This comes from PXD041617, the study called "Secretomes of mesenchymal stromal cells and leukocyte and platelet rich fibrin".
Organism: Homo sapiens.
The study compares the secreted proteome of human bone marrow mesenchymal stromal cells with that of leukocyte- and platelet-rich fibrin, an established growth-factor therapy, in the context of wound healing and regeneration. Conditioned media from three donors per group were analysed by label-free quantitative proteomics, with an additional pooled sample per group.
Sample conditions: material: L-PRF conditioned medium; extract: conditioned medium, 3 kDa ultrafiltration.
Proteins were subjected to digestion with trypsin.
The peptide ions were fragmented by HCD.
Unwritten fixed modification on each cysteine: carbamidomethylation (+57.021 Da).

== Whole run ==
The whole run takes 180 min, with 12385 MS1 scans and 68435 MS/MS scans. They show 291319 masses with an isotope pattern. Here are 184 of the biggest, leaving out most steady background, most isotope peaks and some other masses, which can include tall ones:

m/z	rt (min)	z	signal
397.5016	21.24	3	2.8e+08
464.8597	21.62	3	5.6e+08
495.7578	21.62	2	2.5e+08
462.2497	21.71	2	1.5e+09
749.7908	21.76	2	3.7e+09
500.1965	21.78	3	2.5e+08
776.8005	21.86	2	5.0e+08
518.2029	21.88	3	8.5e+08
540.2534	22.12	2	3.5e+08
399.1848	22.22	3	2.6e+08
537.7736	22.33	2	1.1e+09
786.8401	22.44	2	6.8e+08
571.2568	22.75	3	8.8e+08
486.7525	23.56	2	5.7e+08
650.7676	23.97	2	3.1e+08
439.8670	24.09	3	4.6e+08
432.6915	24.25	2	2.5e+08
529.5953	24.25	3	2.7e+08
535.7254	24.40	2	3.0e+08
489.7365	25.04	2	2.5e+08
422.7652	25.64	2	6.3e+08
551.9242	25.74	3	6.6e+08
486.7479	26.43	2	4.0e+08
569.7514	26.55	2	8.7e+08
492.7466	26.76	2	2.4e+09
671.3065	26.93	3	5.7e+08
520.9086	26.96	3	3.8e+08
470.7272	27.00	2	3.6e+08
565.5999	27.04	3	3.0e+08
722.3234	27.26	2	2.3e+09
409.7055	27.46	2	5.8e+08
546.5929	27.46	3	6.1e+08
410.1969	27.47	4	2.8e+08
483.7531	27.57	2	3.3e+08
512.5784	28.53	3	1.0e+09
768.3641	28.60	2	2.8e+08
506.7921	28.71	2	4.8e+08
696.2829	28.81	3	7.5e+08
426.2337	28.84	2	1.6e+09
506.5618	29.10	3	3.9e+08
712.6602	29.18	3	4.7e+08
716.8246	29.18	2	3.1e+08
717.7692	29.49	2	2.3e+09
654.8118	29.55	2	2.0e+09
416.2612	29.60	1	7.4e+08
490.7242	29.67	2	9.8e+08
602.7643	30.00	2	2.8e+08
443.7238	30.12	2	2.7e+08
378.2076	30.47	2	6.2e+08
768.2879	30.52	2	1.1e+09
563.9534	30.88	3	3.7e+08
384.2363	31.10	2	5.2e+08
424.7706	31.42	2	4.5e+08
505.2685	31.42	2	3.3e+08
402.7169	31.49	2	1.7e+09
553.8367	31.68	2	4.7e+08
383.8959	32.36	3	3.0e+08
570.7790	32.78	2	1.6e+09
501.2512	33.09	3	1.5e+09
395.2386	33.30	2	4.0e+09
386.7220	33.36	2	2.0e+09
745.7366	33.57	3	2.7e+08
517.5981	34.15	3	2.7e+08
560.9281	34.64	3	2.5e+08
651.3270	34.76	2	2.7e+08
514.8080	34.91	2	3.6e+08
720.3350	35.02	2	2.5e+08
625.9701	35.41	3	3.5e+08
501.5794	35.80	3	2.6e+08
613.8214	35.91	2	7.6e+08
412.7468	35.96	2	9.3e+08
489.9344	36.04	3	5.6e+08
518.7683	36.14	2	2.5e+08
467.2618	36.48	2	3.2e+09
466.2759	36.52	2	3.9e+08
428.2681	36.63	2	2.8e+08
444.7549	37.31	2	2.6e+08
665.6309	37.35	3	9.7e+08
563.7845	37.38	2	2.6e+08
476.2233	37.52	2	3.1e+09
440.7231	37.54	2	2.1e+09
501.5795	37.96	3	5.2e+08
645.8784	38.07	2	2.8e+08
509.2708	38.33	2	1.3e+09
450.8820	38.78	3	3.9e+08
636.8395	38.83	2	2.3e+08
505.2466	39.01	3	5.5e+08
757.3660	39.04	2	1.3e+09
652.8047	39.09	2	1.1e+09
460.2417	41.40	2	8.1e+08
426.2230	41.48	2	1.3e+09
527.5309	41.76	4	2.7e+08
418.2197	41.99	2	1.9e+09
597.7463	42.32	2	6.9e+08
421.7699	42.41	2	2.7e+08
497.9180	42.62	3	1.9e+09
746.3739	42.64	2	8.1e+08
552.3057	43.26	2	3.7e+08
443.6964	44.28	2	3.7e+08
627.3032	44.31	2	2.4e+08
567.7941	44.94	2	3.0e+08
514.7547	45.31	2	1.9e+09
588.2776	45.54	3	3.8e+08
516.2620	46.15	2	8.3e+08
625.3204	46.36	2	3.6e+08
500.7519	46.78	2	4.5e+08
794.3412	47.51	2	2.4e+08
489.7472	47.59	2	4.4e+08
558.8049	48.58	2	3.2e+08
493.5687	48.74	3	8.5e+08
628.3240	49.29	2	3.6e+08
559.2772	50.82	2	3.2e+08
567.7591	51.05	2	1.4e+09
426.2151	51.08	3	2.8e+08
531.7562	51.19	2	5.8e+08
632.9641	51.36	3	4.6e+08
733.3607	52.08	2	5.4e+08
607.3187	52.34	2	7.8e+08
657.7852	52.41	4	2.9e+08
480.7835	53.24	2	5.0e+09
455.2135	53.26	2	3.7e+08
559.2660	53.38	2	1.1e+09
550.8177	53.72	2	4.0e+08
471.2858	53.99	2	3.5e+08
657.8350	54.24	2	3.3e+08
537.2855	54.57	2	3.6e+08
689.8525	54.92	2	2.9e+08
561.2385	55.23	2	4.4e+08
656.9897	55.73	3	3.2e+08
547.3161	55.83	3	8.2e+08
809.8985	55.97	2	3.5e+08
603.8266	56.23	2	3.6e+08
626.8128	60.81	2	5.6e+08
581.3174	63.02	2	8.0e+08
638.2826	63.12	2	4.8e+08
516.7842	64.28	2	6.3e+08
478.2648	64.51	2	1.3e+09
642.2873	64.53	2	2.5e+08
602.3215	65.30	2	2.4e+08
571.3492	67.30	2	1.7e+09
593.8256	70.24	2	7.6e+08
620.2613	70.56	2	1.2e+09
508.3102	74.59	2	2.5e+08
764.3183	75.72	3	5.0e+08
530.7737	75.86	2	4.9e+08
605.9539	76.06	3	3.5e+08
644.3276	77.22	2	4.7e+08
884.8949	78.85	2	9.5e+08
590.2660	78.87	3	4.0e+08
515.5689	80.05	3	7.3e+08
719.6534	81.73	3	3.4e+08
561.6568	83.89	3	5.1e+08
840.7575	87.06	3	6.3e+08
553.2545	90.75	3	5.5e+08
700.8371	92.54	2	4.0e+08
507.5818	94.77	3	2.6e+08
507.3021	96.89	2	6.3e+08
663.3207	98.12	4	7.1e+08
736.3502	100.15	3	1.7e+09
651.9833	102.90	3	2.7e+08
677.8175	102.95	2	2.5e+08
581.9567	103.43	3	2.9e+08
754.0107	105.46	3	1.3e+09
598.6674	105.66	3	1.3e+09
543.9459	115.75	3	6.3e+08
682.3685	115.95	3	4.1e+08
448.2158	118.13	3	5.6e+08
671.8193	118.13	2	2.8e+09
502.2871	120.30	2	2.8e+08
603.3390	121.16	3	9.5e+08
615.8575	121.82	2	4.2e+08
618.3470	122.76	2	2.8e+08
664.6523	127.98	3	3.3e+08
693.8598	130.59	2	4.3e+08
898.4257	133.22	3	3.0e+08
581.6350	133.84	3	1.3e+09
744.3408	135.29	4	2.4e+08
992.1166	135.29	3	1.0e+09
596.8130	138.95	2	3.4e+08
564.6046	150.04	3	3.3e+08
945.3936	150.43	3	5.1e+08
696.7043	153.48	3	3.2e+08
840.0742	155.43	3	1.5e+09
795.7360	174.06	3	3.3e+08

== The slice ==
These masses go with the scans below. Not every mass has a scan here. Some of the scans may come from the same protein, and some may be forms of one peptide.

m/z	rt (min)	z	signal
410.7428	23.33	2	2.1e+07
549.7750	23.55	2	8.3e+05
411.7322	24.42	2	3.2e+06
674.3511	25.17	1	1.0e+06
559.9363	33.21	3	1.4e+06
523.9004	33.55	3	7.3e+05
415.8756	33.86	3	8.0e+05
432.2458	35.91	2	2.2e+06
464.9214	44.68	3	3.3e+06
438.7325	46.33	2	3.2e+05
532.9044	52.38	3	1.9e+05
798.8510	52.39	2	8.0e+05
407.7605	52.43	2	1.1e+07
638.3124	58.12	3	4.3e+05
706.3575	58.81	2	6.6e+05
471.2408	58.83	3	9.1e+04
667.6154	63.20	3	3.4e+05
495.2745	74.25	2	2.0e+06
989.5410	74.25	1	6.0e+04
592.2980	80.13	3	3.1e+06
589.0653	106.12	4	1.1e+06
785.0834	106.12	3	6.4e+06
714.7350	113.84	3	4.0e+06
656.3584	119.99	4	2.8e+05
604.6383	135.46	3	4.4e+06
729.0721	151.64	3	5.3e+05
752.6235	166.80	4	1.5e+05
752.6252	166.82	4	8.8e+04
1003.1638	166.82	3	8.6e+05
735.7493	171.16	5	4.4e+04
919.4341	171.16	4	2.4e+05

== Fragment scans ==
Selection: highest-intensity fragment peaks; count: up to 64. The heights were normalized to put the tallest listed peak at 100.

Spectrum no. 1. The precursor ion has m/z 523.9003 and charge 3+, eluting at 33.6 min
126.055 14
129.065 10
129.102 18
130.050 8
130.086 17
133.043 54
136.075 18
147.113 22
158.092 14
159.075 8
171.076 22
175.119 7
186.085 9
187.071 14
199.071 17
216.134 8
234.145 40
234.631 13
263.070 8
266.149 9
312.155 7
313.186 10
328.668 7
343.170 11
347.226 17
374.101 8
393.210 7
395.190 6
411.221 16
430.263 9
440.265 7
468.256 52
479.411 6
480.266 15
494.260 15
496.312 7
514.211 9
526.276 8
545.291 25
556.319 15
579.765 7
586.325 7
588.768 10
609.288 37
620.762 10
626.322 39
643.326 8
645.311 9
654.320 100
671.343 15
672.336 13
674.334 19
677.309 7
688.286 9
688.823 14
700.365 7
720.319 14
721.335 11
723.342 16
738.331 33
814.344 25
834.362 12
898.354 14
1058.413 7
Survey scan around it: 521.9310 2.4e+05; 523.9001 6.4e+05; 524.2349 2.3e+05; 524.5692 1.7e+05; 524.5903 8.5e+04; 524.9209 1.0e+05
Fragment ions: y1-H2O+ 129.102, y1-NH3+ 130.086, immonium C(cam) 133.043, y1+ 147.113, int GE-CO 159.075, int GE 187.071, b2-H2O+ 199.071, y2-H2O+ 216.134, y2+ 234.145, b4-H2O++ 234.631, int DM[+15.9949] 263.070, b3-H2O+ 312.155, int RGE 343.170, y3+ 347.226, y4-CH4SO+ 430.263, b4-H2O+ 468.256, y4+ 494.260, y8++ 514.211, y5-CH4SO+ 545.291, y10-CH4SO++ 588.768, y5+ 609.288, y10++ 620.762, y11-CH4SO++ 645.311, b6-H2O+ 654.320, b6+ 672.336, y6-CH4SO+ 674.334, y11++ 677.309, y6-H2O+ 720.319, y6+ 738.331, b7-H2O+ 814.344, y7-CH4SO+ 834.362, y7+ 898.354, b9-H2O+ 1058.413
Interpretation: ESLRGECEDM[+15.9949]LSK
Confidence in the match: 99%
From: Multimerin-1 (MMRN1, Q13201)

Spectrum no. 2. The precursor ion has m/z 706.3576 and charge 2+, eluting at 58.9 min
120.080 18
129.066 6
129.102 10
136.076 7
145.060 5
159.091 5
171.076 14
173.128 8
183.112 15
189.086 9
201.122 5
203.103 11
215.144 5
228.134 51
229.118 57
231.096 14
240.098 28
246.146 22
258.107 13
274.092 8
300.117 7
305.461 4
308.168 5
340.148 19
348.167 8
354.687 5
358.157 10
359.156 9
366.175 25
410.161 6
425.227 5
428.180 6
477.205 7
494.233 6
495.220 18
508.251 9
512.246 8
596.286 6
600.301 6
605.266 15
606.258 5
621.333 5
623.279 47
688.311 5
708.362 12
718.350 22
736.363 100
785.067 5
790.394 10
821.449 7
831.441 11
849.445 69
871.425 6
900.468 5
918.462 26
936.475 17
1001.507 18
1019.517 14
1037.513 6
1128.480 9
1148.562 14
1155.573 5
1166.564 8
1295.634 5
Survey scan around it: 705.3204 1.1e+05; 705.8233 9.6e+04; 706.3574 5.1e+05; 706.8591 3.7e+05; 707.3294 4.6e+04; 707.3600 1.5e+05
Fragment ions: int ST-H2O 171.076, int ST 189.086, a2+ 201.122, int TE-CO 203.103, y2-H2O+ 228.134, b2+ 229.118, int TE 231.096, int EQ-H2O 240.098, y2+ 246.146, int EQ 258.107, b3-H2O+ 348.167, y3-NH3+ 358.157, int TEQ 359.156, b3+ 366.175, b7++ 425.227, b4-H2O+ 477.205, int VHEQ 494.233, b4+ 495.220, int HEQL 508.251, b5-H2O+ 605.266, b5-NH3+ 606.258, b5+ 623.279, a6+ 708.362, b6-H2O+ 718.350, b6+ 736.363, a7+ 821.449, b7-H2O+ 831.441, b7+ 849.445, y8-NH3+ 900.468, b8-H2O+ 918.462, b8+ 936.475, b9-H2O+ 1019.517, b10-H2O+ 1148.562, b10+ 1166.564
Interpretation: EVHEQLLSTEQV
Confidence in the match: 99%
From: Multimerin-1 (MMRN1, Q13201)

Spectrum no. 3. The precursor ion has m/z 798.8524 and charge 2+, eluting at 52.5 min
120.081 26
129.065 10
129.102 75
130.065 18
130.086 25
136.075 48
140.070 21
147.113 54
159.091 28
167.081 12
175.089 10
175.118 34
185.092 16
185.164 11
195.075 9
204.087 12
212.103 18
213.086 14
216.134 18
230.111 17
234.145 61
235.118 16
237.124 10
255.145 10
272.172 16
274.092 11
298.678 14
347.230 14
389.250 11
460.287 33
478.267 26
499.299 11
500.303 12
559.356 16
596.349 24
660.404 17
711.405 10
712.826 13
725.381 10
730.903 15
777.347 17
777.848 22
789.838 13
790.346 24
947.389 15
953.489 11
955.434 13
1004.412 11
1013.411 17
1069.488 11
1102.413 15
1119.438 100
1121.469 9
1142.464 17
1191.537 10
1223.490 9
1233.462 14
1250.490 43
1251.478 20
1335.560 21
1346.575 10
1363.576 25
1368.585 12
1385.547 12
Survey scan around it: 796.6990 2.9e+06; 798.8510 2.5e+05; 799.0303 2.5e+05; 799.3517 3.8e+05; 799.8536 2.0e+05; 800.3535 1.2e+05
Relative to scan 1, this peptide measures about 27.01 Da heavier. The peaks in common include scan 1's y1+, y2+ and y3+.
Fragment ions: y1-H2O+ 129.102, y1-NH3+ 130.086, y1+ 147.113, y2-H2O+ 216.134, y2+ 234.145, y3+ 347.230, y4+ 478.267, y12++ 712.826, precursor-NH3++ 790.346, b8+ 1004.412, b9-NH3+ 1102.413, b9+ 1119.438, b10-NH3+ 1233.462, b10+ 1250.490, a11+ 1335.560, b11+ 1363.576
Interpretation: [+43.0058]-ESLRGECEDMLSK
Confidence in the match: 85%
From: Multimerin-1 (MMRN1, Q13201)

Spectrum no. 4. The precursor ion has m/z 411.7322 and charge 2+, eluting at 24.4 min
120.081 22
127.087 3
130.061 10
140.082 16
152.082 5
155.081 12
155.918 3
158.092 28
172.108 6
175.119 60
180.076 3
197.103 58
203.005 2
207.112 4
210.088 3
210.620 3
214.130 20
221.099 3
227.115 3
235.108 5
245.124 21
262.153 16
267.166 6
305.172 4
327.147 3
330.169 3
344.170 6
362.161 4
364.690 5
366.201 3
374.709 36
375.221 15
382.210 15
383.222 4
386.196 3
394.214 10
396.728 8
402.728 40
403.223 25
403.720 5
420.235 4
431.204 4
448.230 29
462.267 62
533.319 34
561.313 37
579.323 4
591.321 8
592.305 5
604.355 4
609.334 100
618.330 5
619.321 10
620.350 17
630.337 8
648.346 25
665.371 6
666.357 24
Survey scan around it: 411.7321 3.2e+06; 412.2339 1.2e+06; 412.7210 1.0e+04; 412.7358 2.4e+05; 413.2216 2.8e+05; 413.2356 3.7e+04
Fragment ions: immonium F 120.081, y1-NH3+ 158.092, y1+ 175.119, b2-NH3+ 197.103, b2+ 214.130, y2-NH3+ 245.124, y2+ 262.153, y5++ 305.172, b3-NH3+ 344.170, y6-NH3++ 374.709, y6++ 383.222, precursor-H2O++ 402.728, precursor-NH3++ 403.223, y4+ 462.267, a5+ 533.319, b5+ 561.313, y5-H2O+ 591.321, y5-NH3+ 592.305, y5+ 609.334, a6+ 620.350, b6-H2O+ 630.337, b6+ 648.346
Interpretation: GRFLSSR
Confidence in the match: 85%
Lower-ranked matches: GRFSLSR (prob. 10%)
From: Trem-like transcript 1 protein (TREML1, Q86YW5)

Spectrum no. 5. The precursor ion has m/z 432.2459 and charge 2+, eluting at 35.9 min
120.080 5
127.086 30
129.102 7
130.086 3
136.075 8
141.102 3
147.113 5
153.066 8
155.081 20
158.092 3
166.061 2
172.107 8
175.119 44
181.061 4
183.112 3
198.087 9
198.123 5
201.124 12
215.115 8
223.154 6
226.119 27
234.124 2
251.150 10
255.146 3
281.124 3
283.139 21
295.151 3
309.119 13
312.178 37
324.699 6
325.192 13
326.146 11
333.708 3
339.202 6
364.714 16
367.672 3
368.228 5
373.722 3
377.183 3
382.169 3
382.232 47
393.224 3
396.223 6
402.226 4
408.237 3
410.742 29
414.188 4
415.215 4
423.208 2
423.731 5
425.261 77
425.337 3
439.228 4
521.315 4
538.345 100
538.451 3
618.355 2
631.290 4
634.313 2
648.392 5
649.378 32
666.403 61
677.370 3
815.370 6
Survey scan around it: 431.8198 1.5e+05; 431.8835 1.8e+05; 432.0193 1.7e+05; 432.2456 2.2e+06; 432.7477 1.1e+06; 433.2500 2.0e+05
Fragment ions: y1-NH3+ 158.092, y1+ 175.119, b2+ 198.087, int PQ-CO 198.123, int LH-CO 223.154, int PQ 226.119, int LH 251.150, y2-NH3+ 295.151, b3-NH3+ 309.119, y2+ 312.178, y5-NH3++ 325.192, b3+ 326.146, y5++ 333.708, int PQI 339.202, y6-NH3++ 373.722, y6++ 382.232, y3-NH3+ 408.237, precursor-NH3++ 423.731, y3+ 425.261, b4+ 439.228, y4-NH3+ 521.315, y4+ 538.345, y5-NH3+ 649.378, y5+ 666.403
Interpretation: [+43.0058]-GPQILHR
Confidence in the match: 80%
From: Trem-like transcript 1 protein (TREML1, Q86YW5), if the peptide is right

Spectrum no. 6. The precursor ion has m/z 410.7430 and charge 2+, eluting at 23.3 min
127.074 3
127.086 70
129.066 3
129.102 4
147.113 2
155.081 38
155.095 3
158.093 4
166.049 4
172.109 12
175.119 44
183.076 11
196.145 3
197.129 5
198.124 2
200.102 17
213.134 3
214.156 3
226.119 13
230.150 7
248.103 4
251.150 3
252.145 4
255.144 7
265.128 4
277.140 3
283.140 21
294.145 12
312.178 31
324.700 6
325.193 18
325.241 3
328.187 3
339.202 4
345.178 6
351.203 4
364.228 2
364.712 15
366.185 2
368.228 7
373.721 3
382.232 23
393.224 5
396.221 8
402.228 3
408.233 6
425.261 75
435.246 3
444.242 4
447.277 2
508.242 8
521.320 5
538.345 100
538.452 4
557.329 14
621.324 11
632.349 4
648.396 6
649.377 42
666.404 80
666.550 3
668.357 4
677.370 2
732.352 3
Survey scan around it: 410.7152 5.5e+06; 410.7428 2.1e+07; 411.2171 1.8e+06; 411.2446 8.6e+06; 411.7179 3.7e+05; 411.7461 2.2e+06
Fragment ions: a2+ 127.086, b2+ 155.081, y1-NH3+ 158.093, y1+ 175.119, int PQ-CO 198.124, int PQ 226.119, int LH 251.150, a3+ 255.144, b3-H2O+ 265.128, b3+ 283.140, y2+ 312.178, y5-NH3++ 325.193, int PQI 339.202, a4+ 368.228, y6-NH3++ 373.721, y6++ 382.232, b4+ 396.221, precursor-NH3++ 402.228, y3-NH3+ 408.233, y3+ 425.261, y4-NH3+ 521.320, y4+ 538.345, y5-NH3+ 649.377, y5+ 666.404
Interpretation: GPQILHR
Confidence in the match: 99%
From: Trem-like transcript 1 protein (TREML1, Q86YW5)

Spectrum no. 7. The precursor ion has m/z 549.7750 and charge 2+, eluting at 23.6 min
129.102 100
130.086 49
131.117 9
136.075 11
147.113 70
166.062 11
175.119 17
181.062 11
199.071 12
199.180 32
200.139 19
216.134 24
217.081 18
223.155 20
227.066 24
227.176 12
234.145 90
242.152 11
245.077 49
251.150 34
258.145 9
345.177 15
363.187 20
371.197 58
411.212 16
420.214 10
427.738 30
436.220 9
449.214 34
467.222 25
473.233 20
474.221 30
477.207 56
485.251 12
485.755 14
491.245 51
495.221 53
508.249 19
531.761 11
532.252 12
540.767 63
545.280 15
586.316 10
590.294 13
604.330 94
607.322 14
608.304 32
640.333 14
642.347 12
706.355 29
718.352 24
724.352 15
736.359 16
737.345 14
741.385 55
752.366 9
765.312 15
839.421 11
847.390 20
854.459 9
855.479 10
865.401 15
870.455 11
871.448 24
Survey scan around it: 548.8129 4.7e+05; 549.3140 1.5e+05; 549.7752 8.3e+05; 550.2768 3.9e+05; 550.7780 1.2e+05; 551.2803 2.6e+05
Fragment ions: y1-H2O+ 129.102, y1-NH3+ 130.086, y1+ 147.113, y2-H2O+ 216.134, a2+ 217.081, int LH-CO 223.155, b2-H2O+ 227.066, y2+ 234.145, int IQ 242.152, b2+ 245.077, int LH 251.150, y3-H2O+ 345.177, y3+ 363.187, y6++ 371.197, y7++ 427.738, a4+ 467.222, y4-H2O+ 473.233, y4-NH3+ 474.221, b4-H2O+ 477.207, y8++ 485.251, y8++ iso1 485.755, y4+ 491.245, b4+ 495.221, int HIQE 508.249, precursor-H2O++ 540.767, y5-H2O+ 586.316, b5-H2O+ 590.294, y5+ 604.330, b5+ 608.304, b6-H2O+ 718.352, y6-NH3+ 724.352, b6+ 736.359, y6+ 741.385, b7-H2O+ 847.390, y7+ 854.459, b7+ 865.401
Interpretation: EDLHIQESK
Confidence in the match: 99%
From: Multimerin-1 (MMRN1, Q13201)

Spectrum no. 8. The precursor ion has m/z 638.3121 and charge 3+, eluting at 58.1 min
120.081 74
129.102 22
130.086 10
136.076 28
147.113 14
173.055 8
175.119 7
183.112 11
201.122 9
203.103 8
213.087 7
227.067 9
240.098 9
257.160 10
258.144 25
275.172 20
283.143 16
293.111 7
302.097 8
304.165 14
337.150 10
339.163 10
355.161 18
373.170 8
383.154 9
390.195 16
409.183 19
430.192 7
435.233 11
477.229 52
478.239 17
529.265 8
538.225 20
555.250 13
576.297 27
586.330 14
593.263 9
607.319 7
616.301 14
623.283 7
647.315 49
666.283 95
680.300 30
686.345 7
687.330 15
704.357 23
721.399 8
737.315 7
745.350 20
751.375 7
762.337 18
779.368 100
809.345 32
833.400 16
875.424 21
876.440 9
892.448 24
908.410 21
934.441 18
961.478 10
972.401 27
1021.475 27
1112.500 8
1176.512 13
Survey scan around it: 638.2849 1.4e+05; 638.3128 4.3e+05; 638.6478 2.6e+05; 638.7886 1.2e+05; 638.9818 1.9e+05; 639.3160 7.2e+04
Fragment ions: y1-H2O+ 129.102, y1-NH3+ 130.086, y1+ 147.113, b1+ 173.055, int LS-H2O 183.112, int LS 201.122, y2-H2O+ 257.160, y2-NH3+ 258.144, y2+ 275.172, y3-NH3+ 373.170, y3+ 390.195, b3+ 409.183, int QVSD 430.192, y4+ 477.229, b4+ 538.225, y5+ 576.297, b5+ 666.283, y6-H2O+ 686.345, y6-NH3+ 687.330, y6+ 704.357, a6+ 751.375, b6-NH3+ 762.337, b6+ 779.368, y7+ 833.400, b7-NH3+ 875.424, b7+ 892.448, y8+ 934.441, b8-H2O+ 961.478, y9+ 1021.475
Interpretation: [+43.0058]-EVHEQLLSTEQVSDQK
Confidence in the match: 90%
From: Multimerin-1 (MMRN1, Q13201)

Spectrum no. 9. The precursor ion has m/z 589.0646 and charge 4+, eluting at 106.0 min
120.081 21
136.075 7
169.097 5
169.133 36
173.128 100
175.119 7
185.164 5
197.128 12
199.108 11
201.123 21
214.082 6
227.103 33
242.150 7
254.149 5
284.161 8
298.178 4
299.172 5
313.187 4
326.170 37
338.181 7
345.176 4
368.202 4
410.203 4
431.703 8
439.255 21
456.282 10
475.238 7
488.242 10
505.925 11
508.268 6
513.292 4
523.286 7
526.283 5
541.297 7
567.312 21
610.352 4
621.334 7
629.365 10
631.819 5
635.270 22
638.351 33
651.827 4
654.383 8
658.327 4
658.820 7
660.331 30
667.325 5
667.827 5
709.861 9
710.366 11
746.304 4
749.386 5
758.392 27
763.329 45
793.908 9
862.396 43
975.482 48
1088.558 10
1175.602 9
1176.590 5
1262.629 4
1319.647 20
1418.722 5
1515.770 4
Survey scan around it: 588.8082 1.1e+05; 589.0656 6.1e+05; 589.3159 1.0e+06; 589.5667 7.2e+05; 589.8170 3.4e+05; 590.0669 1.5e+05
Fragment ions: immonium Y 136.075, int AP 169.097, int PV-CO 169.133, a2+ 173.128, y1+ 175.119, int PV 197.128, int PE-CO 199.108, b2+ 201.123, int PE 227.103, int LQ 242.150, int PVG 254.149, b3+ 298.178, int LQA 313.187, int PEV 326.170, y2+ 338.181, int GSSI 345.176, y6++ 431.703, int LPEV 439.255, y3+ 475.238, y7++ 488.242, y13+++ 505.925, b5-H2O+ 508.268, b5+ 526.283, int PVGSSI 541.297, int PEVLQ 567.312, y10++ 631.819, y4+ 635.270, int PEVLQA 638.351, y11++ 660.331, y12++ 709.861, y12++ iso1 710.366, y5-NH3+ 746.304, y13-H2O++ 749.386, y13++ 758.392, y5+ 763.329, y14++ 793.908, y6+ 862.396, y7+ 975.482, y8+ 1088.558, y9+ 1175.602, y10+ 1262.629, y11+ 1319.647, y12+ 1418.722, y13+ 1515.770
Interpretation: SLPEVLQAPVGSSILVQCHYR
Confidence in the match: 99%
From: Trem-like transcript 1 protein (TREML1, Q86YW5)

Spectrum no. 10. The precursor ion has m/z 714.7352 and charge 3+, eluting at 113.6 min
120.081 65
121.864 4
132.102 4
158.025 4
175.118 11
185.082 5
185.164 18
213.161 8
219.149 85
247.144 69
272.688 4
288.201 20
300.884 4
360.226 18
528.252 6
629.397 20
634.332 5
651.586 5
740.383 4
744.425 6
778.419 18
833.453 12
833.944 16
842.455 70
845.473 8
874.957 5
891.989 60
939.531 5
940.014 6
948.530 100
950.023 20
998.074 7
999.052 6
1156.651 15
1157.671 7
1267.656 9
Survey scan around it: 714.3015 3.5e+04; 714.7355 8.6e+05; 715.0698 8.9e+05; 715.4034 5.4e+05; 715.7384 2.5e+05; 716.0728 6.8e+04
Fragment ions: immonium F 120.081, y1+ 175.118, int VL-CO 185.164, int VL 213.161, a2+ 219.149, b2+ 247.144, y2+ 288.201, b3+ 360.226, int QENR 528.252, y5+ 629.397, y6+ 744.425, y13++ 778.419, y14-H2O++ 833.453, y14-NH3++ 833.944, y14++ 842.455, y7+ 845.473, y15++ 891.989, y16-H2O++ 939.531, y16-NH3++ 940.014, y16++ 948.530, y17++ 998.074, y10+ 1156.651
Interpretation: FVLVQENRPTLTDIVELR
Confidence in the match: 99%
From: Multimerin-1 (MMRN1, Q13201)

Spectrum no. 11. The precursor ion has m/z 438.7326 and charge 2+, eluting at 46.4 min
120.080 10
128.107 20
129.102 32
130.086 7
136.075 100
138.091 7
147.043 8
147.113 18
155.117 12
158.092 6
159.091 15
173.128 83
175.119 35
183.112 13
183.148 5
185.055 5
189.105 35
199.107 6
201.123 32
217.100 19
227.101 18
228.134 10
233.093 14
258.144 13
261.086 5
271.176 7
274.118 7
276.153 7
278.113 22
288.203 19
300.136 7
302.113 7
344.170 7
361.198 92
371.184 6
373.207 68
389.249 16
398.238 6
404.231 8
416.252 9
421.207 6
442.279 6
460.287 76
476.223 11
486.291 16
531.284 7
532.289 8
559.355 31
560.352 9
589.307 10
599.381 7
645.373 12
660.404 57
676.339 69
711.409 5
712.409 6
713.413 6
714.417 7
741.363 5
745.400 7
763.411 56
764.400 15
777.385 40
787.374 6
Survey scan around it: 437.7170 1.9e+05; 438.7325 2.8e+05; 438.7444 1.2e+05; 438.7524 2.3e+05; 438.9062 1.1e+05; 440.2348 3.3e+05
Fragment ions: y1-NH3+ 158.092, immonium W 159.091, a2+ 173.128, y1+ 175.119, b2-H2O+ 183.112, b2+ 201.123, y2-NH3+ 344.170, y2+ 361.198, y3+ 476.223, y4+ 589.307, y5+ 676.339, y6+ 777.385
Interpretation: VTSLDWR
Confidence in the match: 99%
From: Multimerin-1 (MMRN1, Q13201)

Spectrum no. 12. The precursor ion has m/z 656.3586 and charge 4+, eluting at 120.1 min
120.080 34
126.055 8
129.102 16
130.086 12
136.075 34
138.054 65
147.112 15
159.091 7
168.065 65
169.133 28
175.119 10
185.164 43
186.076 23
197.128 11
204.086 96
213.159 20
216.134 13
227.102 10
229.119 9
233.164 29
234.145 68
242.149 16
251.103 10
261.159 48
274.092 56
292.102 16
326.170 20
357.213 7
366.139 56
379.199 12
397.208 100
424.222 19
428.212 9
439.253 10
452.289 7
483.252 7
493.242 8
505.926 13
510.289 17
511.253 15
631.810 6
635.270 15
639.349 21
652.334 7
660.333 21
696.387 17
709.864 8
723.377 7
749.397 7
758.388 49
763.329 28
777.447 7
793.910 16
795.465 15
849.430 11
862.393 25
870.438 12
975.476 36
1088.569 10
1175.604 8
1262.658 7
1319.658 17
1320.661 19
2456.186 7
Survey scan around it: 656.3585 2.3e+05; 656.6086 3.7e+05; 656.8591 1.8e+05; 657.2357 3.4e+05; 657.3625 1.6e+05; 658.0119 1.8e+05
Relative to scan 9, this peptide measures about 269.18 Da heavier. Shared peaks include that scan's y9+, y10++, y11+, y11++, y12++, y13++, y13+++ and y14++. Shifted by that mass: scan 9's b5+ to 795.465 (b8+ here).
Fragment ions: immonium Y 136.075, y1+ 175.119, a2+ 185.164, b2+ 213.159, int PEV 326.170, b4+ 357.213, int PVGSS 428.212, int LPEV 439.253, b5-H2O+ 452.289, y13+++ 505.926, y10++ 631.810, y4+ 635.270, y11++ 660.333, b7+ 696.387, y12++ 709.864, y13-H2O++ 749.397, y13++ 758.388, y5+ 763.329, b8-H2O+ 777.447, y14++ 793.910, b8+ 795.465, y15-NH3++ 849.430, y6+ 862.393, y7+ 975.476, y8+ 1088.569, y9+ 1175.604, y11+ 1319.658, y11+ iso1 1320.661
Interpretation: IVGSLPEVLQAPVGSSILVQCHYR
Confidence in the match: 99%
From: Trem-like transcript 1 protein (TREML1, Q86YW5)

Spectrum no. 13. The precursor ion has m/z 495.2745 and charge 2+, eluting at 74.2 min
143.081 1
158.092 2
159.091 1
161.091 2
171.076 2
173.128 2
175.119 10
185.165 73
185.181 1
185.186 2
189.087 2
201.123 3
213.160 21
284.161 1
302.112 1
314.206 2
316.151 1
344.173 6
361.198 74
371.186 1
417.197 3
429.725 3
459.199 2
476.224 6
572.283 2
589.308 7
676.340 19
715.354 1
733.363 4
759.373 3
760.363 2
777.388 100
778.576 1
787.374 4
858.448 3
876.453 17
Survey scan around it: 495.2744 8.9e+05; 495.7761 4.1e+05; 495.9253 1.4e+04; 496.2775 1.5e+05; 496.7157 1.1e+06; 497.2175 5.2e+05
Relative to scan 11, the neutral mass is about 113.08 Da heavier. Shared peaks include that scan's y1+, y2+, y3+, y4+, y5+ and y6+. Moved by the same mass: scan 11's b2+ to 314.206 (b3+ here).
Fragment ions: y1-NH3+ 158.092, immonium W 159.091, int TS-CO 161.091, int TS-H2O 171.076, int VT-CO 173.128, y1+ 175.119, a2+ 185.165, int TS 189.087, int VT 201.123, b2+ 213.160, int DW 302.112, b3+ 314.206, int SLD 316.151, y2-NH3+ 344.173, y2+ 361.198, int TSLD 417.197, y7-H2O++ 429.725, y3-NH3+ 459.199, y3+ 476.224, y4-NH3+ 572.283, y4+ 589.308, y5+ 676.340, y6-H2O+ 759.373, y6-NH3+ 760.363, y6+ 777.388, y7-H2O+ 858.448, y7+ 876.453
Interpretation: IVTSLDWR
Confidence in the match: 99%
From: Multimerin-1 (MMRN1, Q13201)

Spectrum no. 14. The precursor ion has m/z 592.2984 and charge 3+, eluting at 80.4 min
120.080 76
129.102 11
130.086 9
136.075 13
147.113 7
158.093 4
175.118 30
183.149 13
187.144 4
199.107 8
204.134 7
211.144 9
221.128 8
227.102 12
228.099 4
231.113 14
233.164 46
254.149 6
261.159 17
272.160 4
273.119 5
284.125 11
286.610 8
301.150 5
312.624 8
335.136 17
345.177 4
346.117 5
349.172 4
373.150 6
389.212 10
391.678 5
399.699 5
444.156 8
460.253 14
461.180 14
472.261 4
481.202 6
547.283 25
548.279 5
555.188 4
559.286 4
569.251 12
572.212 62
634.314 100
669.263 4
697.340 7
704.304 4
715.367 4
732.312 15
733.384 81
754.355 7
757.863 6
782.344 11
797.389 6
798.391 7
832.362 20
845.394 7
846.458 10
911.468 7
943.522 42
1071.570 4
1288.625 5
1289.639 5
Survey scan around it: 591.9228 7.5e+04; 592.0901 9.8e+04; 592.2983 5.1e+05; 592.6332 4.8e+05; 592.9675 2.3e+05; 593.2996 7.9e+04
Fragment ions: immonium F 120.080, y1-NH3+ 158.093, y1+ 175.118, int LP-CO 183.149, int PE-CO 199.107, int LP 211.144, int PE 227.102, a2+ 233.164, b2+ 261.159, y2-NH3+ 273.119, int PEG 284.125, int VSSA 345.177, int GCQ 346.117, y3+ 389.212, int PEGC 444.156, y4+ 460.253, y9++ 472.261, y5+ 547.283, int PEGCQ 572.212, y6+ 634.314, int PEGCQP 669.263, b6+ 704.304, y7-H2O+ 715.367, y7+ 733.384, y14++ 757.863, b7+ 832.362, y8+ 846.458, y9+ 943.522, y10+ 1071.570, y12+ 1288.625, y12+ iso1 1289.639
Interpretation: FLPEGCQPLVSSAVDR
Confidence in the match: 99%
From: Trem-like transcript 1 protein (TREML1, Q86YW5)

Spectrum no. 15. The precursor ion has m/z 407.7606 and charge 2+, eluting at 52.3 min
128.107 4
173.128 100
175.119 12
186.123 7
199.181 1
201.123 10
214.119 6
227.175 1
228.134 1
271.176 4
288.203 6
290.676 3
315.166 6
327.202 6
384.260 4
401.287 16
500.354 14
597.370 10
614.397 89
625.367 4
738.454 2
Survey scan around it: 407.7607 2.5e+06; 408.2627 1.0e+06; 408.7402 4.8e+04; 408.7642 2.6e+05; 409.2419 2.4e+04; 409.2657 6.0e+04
Fragment ions: a2+ 173.128, y1+ 175.119, int NV-CO 186.123, int LI-CO 199.181, b2+ 201.123, int NV 214.119, int LI 227.175, int IN 228.134, y2-NH3+ 271.176, y2+ 288.203, b3+ 315.166, int INV 327.202, y3-NH3+ 384.260, y3+ 401.287, y4+ 500.354, y5-NH3+ 597.370, y5+ 614.397
Interpretation: SINVLIR
Confidence in the match: 99%
From: Multimerin-1 (MMRN1, Q13201)

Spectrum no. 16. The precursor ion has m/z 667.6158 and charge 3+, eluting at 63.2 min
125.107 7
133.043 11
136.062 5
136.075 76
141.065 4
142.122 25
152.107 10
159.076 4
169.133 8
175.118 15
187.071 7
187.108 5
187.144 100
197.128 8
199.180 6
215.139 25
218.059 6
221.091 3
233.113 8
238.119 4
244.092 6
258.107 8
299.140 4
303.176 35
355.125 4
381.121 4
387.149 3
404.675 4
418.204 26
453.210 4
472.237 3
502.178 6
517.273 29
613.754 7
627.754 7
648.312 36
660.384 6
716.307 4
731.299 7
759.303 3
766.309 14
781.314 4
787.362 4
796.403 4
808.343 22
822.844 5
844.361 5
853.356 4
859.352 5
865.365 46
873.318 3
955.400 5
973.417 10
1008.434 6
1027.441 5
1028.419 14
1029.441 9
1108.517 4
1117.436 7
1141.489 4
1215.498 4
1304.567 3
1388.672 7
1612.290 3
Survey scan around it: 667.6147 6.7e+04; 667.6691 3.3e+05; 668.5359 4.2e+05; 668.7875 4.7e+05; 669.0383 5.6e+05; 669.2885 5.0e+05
Fragment ions: immonium C(cam) 133.043, immonium Y 136.075, int DA-CO 159.076, y1+ 175.118, int DA 187.071, a2+ 187.144, b2-H2O+ 197.128, b2+ 215.139, int GC 218.059, int YG 221.091, int DAG 244.092, int QE 258.107, y3+ 303.176, int YGC 381.121, int QEE 387.149, y7++ 404.675, y4+ 418.204, b4+ 472.237, int QEED 502.178, y5+ 517.273, y6+ 648.312, b6+ 716.307, y7+ 808.343, b8+ 844.361, y8+ 865.365, b9-H2O+ 955.400, b9+ 973.417, y9+ 1028.419
Interpretation: TLQEEDAGEYGCMVDGAR
Confidence in the match: 99%
From: Trem-like transcript 1 protein (TREML1, Q86YW5)

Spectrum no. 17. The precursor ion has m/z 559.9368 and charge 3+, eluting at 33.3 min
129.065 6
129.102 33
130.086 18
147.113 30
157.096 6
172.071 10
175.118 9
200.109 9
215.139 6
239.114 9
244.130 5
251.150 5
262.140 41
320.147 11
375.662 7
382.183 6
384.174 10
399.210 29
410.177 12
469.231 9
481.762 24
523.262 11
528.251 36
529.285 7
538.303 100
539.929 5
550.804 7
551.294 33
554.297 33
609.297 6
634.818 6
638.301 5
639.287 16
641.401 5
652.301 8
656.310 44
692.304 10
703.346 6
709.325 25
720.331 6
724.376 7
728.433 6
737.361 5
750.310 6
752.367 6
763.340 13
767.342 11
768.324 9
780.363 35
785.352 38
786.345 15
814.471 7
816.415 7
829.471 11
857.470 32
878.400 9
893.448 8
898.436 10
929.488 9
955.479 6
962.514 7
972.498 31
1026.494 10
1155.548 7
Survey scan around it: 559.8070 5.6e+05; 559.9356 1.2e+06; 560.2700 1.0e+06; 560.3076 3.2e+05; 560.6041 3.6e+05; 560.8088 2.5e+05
Fragment ions: int GA 129.065, b1+ 172.071, y1+ 175.118, y3++ 200.109, int TH 239.114, int HL 251.150, y5-NH3++ 320.147, a3+ 382.183, y6-H2O++ 384.174, y3+ 399.210, b3+ 410.177, y12+++ 469.231, b4+ 523.262, y4+ 528.251, y11++ 634.818, y5-H2O+ 638.301, y5-NH3+ 639.287, b5+ 652.301, y5+ 656.310, b6-NH3+ 692.304, y12++ 703.346, b6+ 709.325, a7+ 752.367, b7-NH3+ 763.340, y6-H2O+ 767.342, y6-NH3+ 768.324, b7+ 780.363, y6+ 785.352, b8+ 893.448, y7+ 898.436, y9+ 1026.494
Interpretation: [+43.0058]-QTHLEGALEQEHSR
Confidence in the match: 90%
From: Multimerin-1 (MMRN1, Q13201)

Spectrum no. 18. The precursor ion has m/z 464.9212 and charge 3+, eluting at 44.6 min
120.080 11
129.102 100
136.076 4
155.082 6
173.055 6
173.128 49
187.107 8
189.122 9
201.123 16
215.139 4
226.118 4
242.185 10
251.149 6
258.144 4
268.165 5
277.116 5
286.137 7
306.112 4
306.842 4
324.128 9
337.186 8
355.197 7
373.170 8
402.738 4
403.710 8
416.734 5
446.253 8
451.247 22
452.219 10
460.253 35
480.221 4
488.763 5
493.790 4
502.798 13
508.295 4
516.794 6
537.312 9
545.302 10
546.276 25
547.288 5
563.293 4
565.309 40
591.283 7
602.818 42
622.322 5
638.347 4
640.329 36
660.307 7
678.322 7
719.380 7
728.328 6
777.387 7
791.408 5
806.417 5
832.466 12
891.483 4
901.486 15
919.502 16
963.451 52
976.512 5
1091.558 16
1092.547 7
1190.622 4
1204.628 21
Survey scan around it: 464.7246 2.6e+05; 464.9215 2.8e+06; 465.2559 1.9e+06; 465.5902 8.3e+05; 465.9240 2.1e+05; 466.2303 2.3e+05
Fragment ions: y2+ 189.122, b2+ 242.185, int GLS 258.144, int PGL 268.165, y3-H2O+ 286.137, int GEH 324.128, int PGLS 355.197, int SIGD 373.170, b8++ 416.734, b9-H2O++ 451.247, b9++ 460.253, b10++ 516.794, a5+ 537.312, b11++ 545.302, b5+ 565.309, b12++ 602.818, y13++ 640.329, b7+ 719.380, b8+ 832.466, b9-H2O+ 901.486, b9+ 919.502, b12+ 1204.628
Interpretation: IKGEHPGLSIGDVA
Confidence in the match: 99%
From: High mobility group protein B1 (HMGB1, P09429) (or a close relative)

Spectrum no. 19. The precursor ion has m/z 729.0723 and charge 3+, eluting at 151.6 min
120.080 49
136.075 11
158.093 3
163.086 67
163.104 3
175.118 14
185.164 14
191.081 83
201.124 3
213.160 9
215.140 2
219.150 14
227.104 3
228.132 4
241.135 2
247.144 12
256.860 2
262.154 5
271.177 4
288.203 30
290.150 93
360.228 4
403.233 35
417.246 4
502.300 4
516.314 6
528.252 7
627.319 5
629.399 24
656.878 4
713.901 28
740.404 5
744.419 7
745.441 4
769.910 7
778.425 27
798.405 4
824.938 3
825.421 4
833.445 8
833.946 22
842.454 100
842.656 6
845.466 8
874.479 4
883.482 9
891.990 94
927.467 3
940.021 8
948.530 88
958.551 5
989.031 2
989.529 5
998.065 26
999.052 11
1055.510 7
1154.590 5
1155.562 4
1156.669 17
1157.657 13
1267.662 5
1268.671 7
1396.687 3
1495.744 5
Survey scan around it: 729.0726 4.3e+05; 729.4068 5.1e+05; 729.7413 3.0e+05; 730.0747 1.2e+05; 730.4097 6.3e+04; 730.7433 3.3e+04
Compared with scan 10, the neutral mass is about 43.01 Da heavier. The peaks in common include that scan's y6+, y7+, y10+, y13++, y14++, y15++, y16++ and y17++. Moved by the same mass: scan 10's b2+ to 290.150, b3+ to 403.233.
Fragment ions: immonium F 120.080, y1-NH3+ 158.093, a1+ 163.086, y1+ 175.118, int VL-CO 185.164, b1+ 191.081, int VL 213.160, int TL 215.140, int VQ 228.132, a2+ 262.154, y2-NH3+ 271.177, y2+ 288.203, b2+ 290.150, b3+ 403.233, y3+ 417.246, b4+ 502.300, y4+ 516.314, int QENR 528.252, y5+ 629.399, y11++ 656.878, y12++ 713.901, y6+ 744.419, b13-H2O++ 769.910, y13++ 778.425, y14-H2O++ 833.445, y14-NH3++ 833.946, y14++ 842.454, y7+ 845.466, y15-NH3++ 883.482, y15++ 891.990, y16-NH3++ 940.021, y16++ 948.530, y8+ 958.551, y17++ 998.065, y10+ 1156.669
Interpretation: [+43.0058]-FVLVQENRPTLTDIVELR
Confidence in the match: 90%
From: Multimerin-1 (MMRN1, Q13201)

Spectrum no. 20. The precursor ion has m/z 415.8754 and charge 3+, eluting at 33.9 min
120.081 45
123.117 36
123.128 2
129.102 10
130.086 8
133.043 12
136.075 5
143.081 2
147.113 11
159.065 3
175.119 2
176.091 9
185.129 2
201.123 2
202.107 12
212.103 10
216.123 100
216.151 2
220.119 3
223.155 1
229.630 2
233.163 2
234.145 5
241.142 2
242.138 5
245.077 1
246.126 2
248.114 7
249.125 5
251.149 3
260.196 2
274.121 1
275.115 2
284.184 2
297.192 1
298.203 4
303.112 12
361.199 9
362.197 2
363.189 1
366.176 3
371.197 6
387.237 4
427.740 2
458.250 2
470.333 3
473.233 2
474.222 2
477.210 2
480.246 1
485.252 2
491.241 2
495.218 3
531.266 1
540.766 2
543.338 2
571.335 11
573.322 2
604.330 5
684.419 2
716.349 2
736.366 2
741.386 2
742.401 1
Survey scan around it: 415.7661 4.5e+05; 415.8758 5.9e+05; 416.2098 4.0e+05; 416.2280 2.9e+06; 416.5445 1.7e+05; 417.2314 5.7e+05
Against scan 7, the neutral mass is about 147.07 Da heavier. The peaks in common include scan 7's y2+, y3+, y4+, y5+, y6+, y6++, y7++ and y8++.
Fragment ions: immonium F 120.081, y1-H2O+ 129.102, y1-NH3+ 130.086, y1+ 147.113, y2+ 234.145, y4++ 246.126, a2+ 249.125, y6-H2O++ 362.197, y3+ 363.189, int DLH 366.176, y6++ 371.197, y7++ 427.740, y4-H2O+ 473.233, y4-NH3+ 474.222, y8++ 485.252, y4+ 491.241, int EDLH 495.218, y9-H2O++ 540.766, y5+ 604.330, y6+ 741.386
Interpretation: FEDLHIQESK
Confidence in the match: 99%
From: Multimerin-1 (MMRN1, Q13201)

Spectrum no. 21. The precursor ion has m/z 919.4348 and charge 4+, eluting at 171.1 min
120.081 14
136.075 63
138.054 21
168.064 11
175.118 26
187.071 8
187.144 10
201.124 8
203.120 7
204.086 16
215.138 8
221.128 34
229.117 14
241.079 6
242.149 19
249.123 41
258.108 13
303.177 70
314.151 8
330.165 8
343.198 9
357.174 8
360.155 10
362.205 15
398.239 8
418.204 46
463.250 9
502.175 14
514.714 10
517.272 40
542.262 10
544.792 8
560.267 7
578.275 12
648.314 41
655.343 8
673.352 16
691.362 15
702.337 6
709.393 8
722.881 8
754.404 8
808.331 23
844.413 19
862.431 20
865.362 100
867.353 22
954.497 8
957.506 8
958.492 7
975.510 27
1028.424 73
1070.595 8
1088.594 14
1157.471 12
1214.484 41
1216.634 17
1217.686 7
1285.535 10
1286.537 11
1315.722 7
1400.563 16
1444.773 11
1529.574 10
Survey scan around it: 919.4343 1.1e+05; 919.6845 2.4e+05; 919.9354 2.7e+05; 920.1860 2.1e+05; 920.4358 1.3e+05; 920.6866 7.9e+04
Against scan 16, the neutral mass is about 1673.88 Da heavier. Shared peaks include scan 16's y1+, y3+, y4+, y5+, y6+, y7+, y8+ and y9+.
Fragment ions: immonium F 120.081, immonium Y 136.075, y1+ 175.118, int DA 187.071, int LT-CO 187.144, int VT 201.124, int LT 215.138, a2+ 221.128, int DL 229.117, int LQ 242.149, b2+ 249.123, int QE 258.108, y3+ 303.177, int LTD 330.165, int TLQ 343.198, int QVE 357.174, int VEM 360.155, b3+ 362.205, y4+ 418.204, b4+ 463.250, int QEED 502.175, y9++ 514.714, y5+ 517.272, b5-H2O+ 560.267, b5+ 578.275, y6+ 648.314, b6-H2O+ 673.352, b6+ 691.362, y7+ 808.331, b9-H2O+ 844.413, b9+ 862.431, y8+ 865.362, b10-H2O+ 957.506, b10+ 975.510, y9+ 1028.424, b11-H2O+ 1070.595, b11+ 1088.594, y10+ 1157.471, y11+ 1214.484, b12+ 1216.634, y12+ 1285.535, y12+ iso1 1286.537, b13+ 1315.722, y13+ 1400.563, b14+ 1444.773, y14+ 1529.574
Interpretation: TFLTDLGGGLLQVEMVTLQEEDAGEYGCMVDGAR
Confidence in the match: 99%
From: Trem-like transcript 1 protein (TREML1, Q86YW5)

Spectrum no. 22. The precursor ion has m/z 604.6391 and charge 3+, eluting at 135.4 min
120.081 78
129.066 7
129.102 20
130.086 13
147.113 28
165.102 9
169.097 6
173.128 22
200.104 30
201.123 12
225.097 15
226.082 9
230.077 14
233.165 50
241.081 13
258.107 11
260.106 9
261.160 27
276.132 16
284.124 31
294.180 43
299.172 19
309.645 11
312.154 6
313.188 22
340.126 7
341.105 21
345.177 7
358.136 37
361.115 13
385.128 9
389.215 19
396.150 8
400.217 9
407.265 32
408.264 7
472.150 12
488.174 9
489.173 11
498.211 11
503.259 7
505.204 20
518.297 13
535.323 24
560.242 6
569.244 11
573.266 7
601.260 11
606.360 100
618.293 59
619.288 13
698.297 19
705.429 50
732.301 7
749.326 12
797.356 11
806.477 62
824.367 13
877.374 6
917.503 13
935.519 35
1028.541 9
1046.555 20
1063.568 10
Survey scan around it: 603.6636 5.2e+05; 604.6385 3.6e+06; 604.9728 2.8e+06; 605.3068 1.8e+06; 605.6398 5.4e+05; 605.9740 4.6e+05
Fragment ions: immonium F 120.081, y1-H2O+ 129.102, y1-NH3+ 130.086, y1+ 147.113, int TV-CO 173.128, int AQ 200.104, int TV 201.123, int ND 230.077, a2+ 233.165, int QE 258.107, int MQ 260.106, b2+ 261.160, int FQ 276.132, y2+ 294.180, int VAQ 299.172, int AQL 313.188, int QND 358.136, int NDM 361.115, b3+ 389.215, int TVAQ 400.217, y3+ 407.265, int QNDM 489.173, b4+ 503.259, int FQND 505.204, y4-NH3+ 518.297, y4+ 535.323, b5-NH3+ 601.260, y5+ 606.360, b5+ 618.293, y6+ 705.429, b6-NH3+ 732.301, b6+ 749.326, y7+ 806.477, y8-H2O+ 917.503, y8+ 935.519, y9-NH3+ 1046.555, y9+ 1063.568
Interpretation: IFQNDMQETVAQLFK
Confidence in the match: 99%
From: Multimerin-1 (MMRN1, Q13201)

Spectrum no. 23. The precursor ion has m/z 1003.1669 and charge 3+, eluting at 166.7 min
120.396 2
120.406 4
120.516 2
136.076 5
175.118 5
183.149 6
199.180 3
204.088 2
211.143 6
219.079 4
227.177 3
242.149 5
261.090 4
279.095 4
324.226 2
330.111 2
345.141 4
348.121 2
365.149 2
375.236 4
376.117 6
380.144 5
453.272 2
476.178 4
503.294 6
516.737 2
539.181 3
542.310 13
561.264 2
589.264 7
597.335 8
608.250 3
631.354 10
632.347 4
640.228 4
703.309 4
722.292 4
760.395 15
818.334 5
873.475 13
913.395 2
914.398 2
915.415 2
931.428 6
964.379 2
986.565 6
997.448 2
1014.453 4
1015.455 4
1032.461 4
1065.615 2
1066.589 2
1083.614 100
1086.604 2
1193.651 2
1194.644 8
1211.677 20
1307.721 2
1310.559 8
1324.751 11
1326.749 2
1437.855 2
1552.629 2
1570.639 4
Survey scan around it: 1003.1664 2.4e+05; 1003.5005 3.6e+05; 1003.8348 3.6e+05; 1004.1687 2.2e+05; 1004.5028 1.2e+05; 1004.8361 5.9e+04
Fragment ions: immonium Y 136.076, y1+ 175.118, int PL-CO 183.149, int IL-CO 199.180, int PL 211.143, b2+ 219.079, int IL 227.177, int QL 242.149, int ME 261.090, int YD 279.095, int PLL 324.226, b3-H2O+ 330.111, int SEQ 345.141, b3+ 348.121, y3+ 375.236, int DME 376.117, int TYD 380.144, int PLLE 453.272, b4+ 476.178, y5+ 503.294, int YDME 539.181, y10++ 542.310, b5+ 589.264, y11-H2O++ 597.335, y6+ 631.354, b6+ 703.309, y7+ 760.395, b7+ 818.334, y8+ 873.475, b8-H2O+ 913.395, b8-NH3+ 914.398, b8+ 931.428, y9+ 986.565, b9-H2O+ 1014.453, b9-NH3+ 1015.455, b9+ 1032.461, y10-H2O+ 1065.615, y10-NH3+ 1066.589, y10+ 1083.614, y11-H2O+ 1193.651, y11-NH3+ 1194.644, y11+ 1211.677, y12-NH3+ 1307.721, b11+ 1310.559, y12+ 1324.751, y13+ 1437.855, b13-H2O+ 1552.629, b13+ 1570.639
Interpretation: MSEQLNDLTYDMEILQPLLEQGASLR
Confidence in the match: 99%
From: Multimerin-1 (MMRN1, Q13201)

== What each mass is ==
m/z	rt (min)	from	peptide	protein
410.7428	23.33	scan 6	GPQILHR	TREML1
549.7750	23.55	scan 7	EDLHIQESK	MMRN1
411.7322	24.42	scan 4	GRFLSSR	TREML1
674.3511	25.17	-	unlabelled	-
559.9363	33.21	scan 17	[+43.0058]-QTHLEGALEQEHSR	MMRN1
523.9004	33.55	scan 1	ESLRGECEDM[+15.9949]LSK	MMRN1
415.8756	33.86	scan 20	FEDLHIQESK	MMRN1
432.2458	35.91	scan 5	[+43.0058]-GPQILHR (uncertain)	TREML1, if the peptide is right
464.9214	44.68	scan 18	IKGEHPGLSIGDVA	HMGB1 (or a close relative)
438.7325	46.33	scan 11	VTSLDWR	MMRN1
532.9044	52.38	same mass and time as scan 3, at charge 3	[+43.0058]-ESLRGECEDMLSK	MMRN1
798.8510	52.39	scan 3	[+43.0058]-ESLRGECEDMLSK	MMRN1
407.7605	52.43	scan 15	SINVLIR	MMRN1
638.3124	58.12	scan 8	[+43.0058]-EVHEQLLSTEQVSDQK	MMRN1
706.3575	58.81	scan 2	EVHEQLLSTEQV	MMRN1
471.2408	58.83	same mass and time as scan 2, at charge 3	EVHEQLLSTEQV	MMRN1
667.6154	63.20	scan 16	TLQEEDAGEYGCMVDGAR	TREML1
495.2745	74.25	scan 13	IVTSLDWR	MMRN1
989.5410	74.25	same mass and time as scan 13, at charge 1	IVTSLDWR	MMRN1
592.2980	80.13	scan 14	FLPEGCQPLVSSAVDR	TREML1
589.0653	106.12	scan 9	SLPEVLQAPVGSSILVQCHYR	TREML1
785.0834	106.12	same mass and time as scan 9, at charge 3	SLPEVLQAPVGSSILVQCHYR	TREML1
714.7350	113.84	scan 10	FVLVQENRPTLTDIVELR	MMRN1
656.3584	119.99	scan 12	IVGSLPEVLQAPVGSSILVQCHYR	TREML1
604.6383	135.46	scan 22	IFQNDMQETVAQLFK	MMRN1
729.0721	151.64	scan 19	[+43.0058]-FVLVQENRPTLTDIVELR	MMRN1
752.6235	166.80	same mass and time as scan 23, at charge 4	MSEQLNDLTYDMEILQPLLEQGASLR	MMRN1
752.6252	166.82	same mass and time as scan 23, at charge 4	MSEQLNDLTYDMEILQPLLEQGASLR	MMRN1
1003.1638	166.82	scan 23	MSEQLNDLTYDMEILQPLLEQGASLR	MMRN1
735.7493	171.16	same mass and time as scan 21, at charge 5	TFLTDLGGGLLQVEMVTLQEEDAGEYGCMVDGAR	TREML1
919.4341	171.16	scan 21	TFLTDLGGGLLQVEMVTLQEEDAGEYGCMVDGAR	TREML1

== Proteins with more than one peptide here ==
- Scans 1, 2, 3, 7, 8, 10, 11, 13, 15, 17, 19, 20, 22 and 23: 12 peptides of Multimerin-1 (MMRN1, Q13201). These scans cover residues 263-270, 382-388, 397-411, 443-460, 485-498, 515-530, 564-573, 586-598 and 635-660 of its 1228 residues.
- Scans 4, 6, 9, 12, 14, 16 and 21: 7 peptides of Trem-like transcript 1 protein (TREML1, Q86YW5). These scans cover residues 18-41, 54-69, 77-117 and 197-203 of its 311 residues. Scan 5 may belong here too.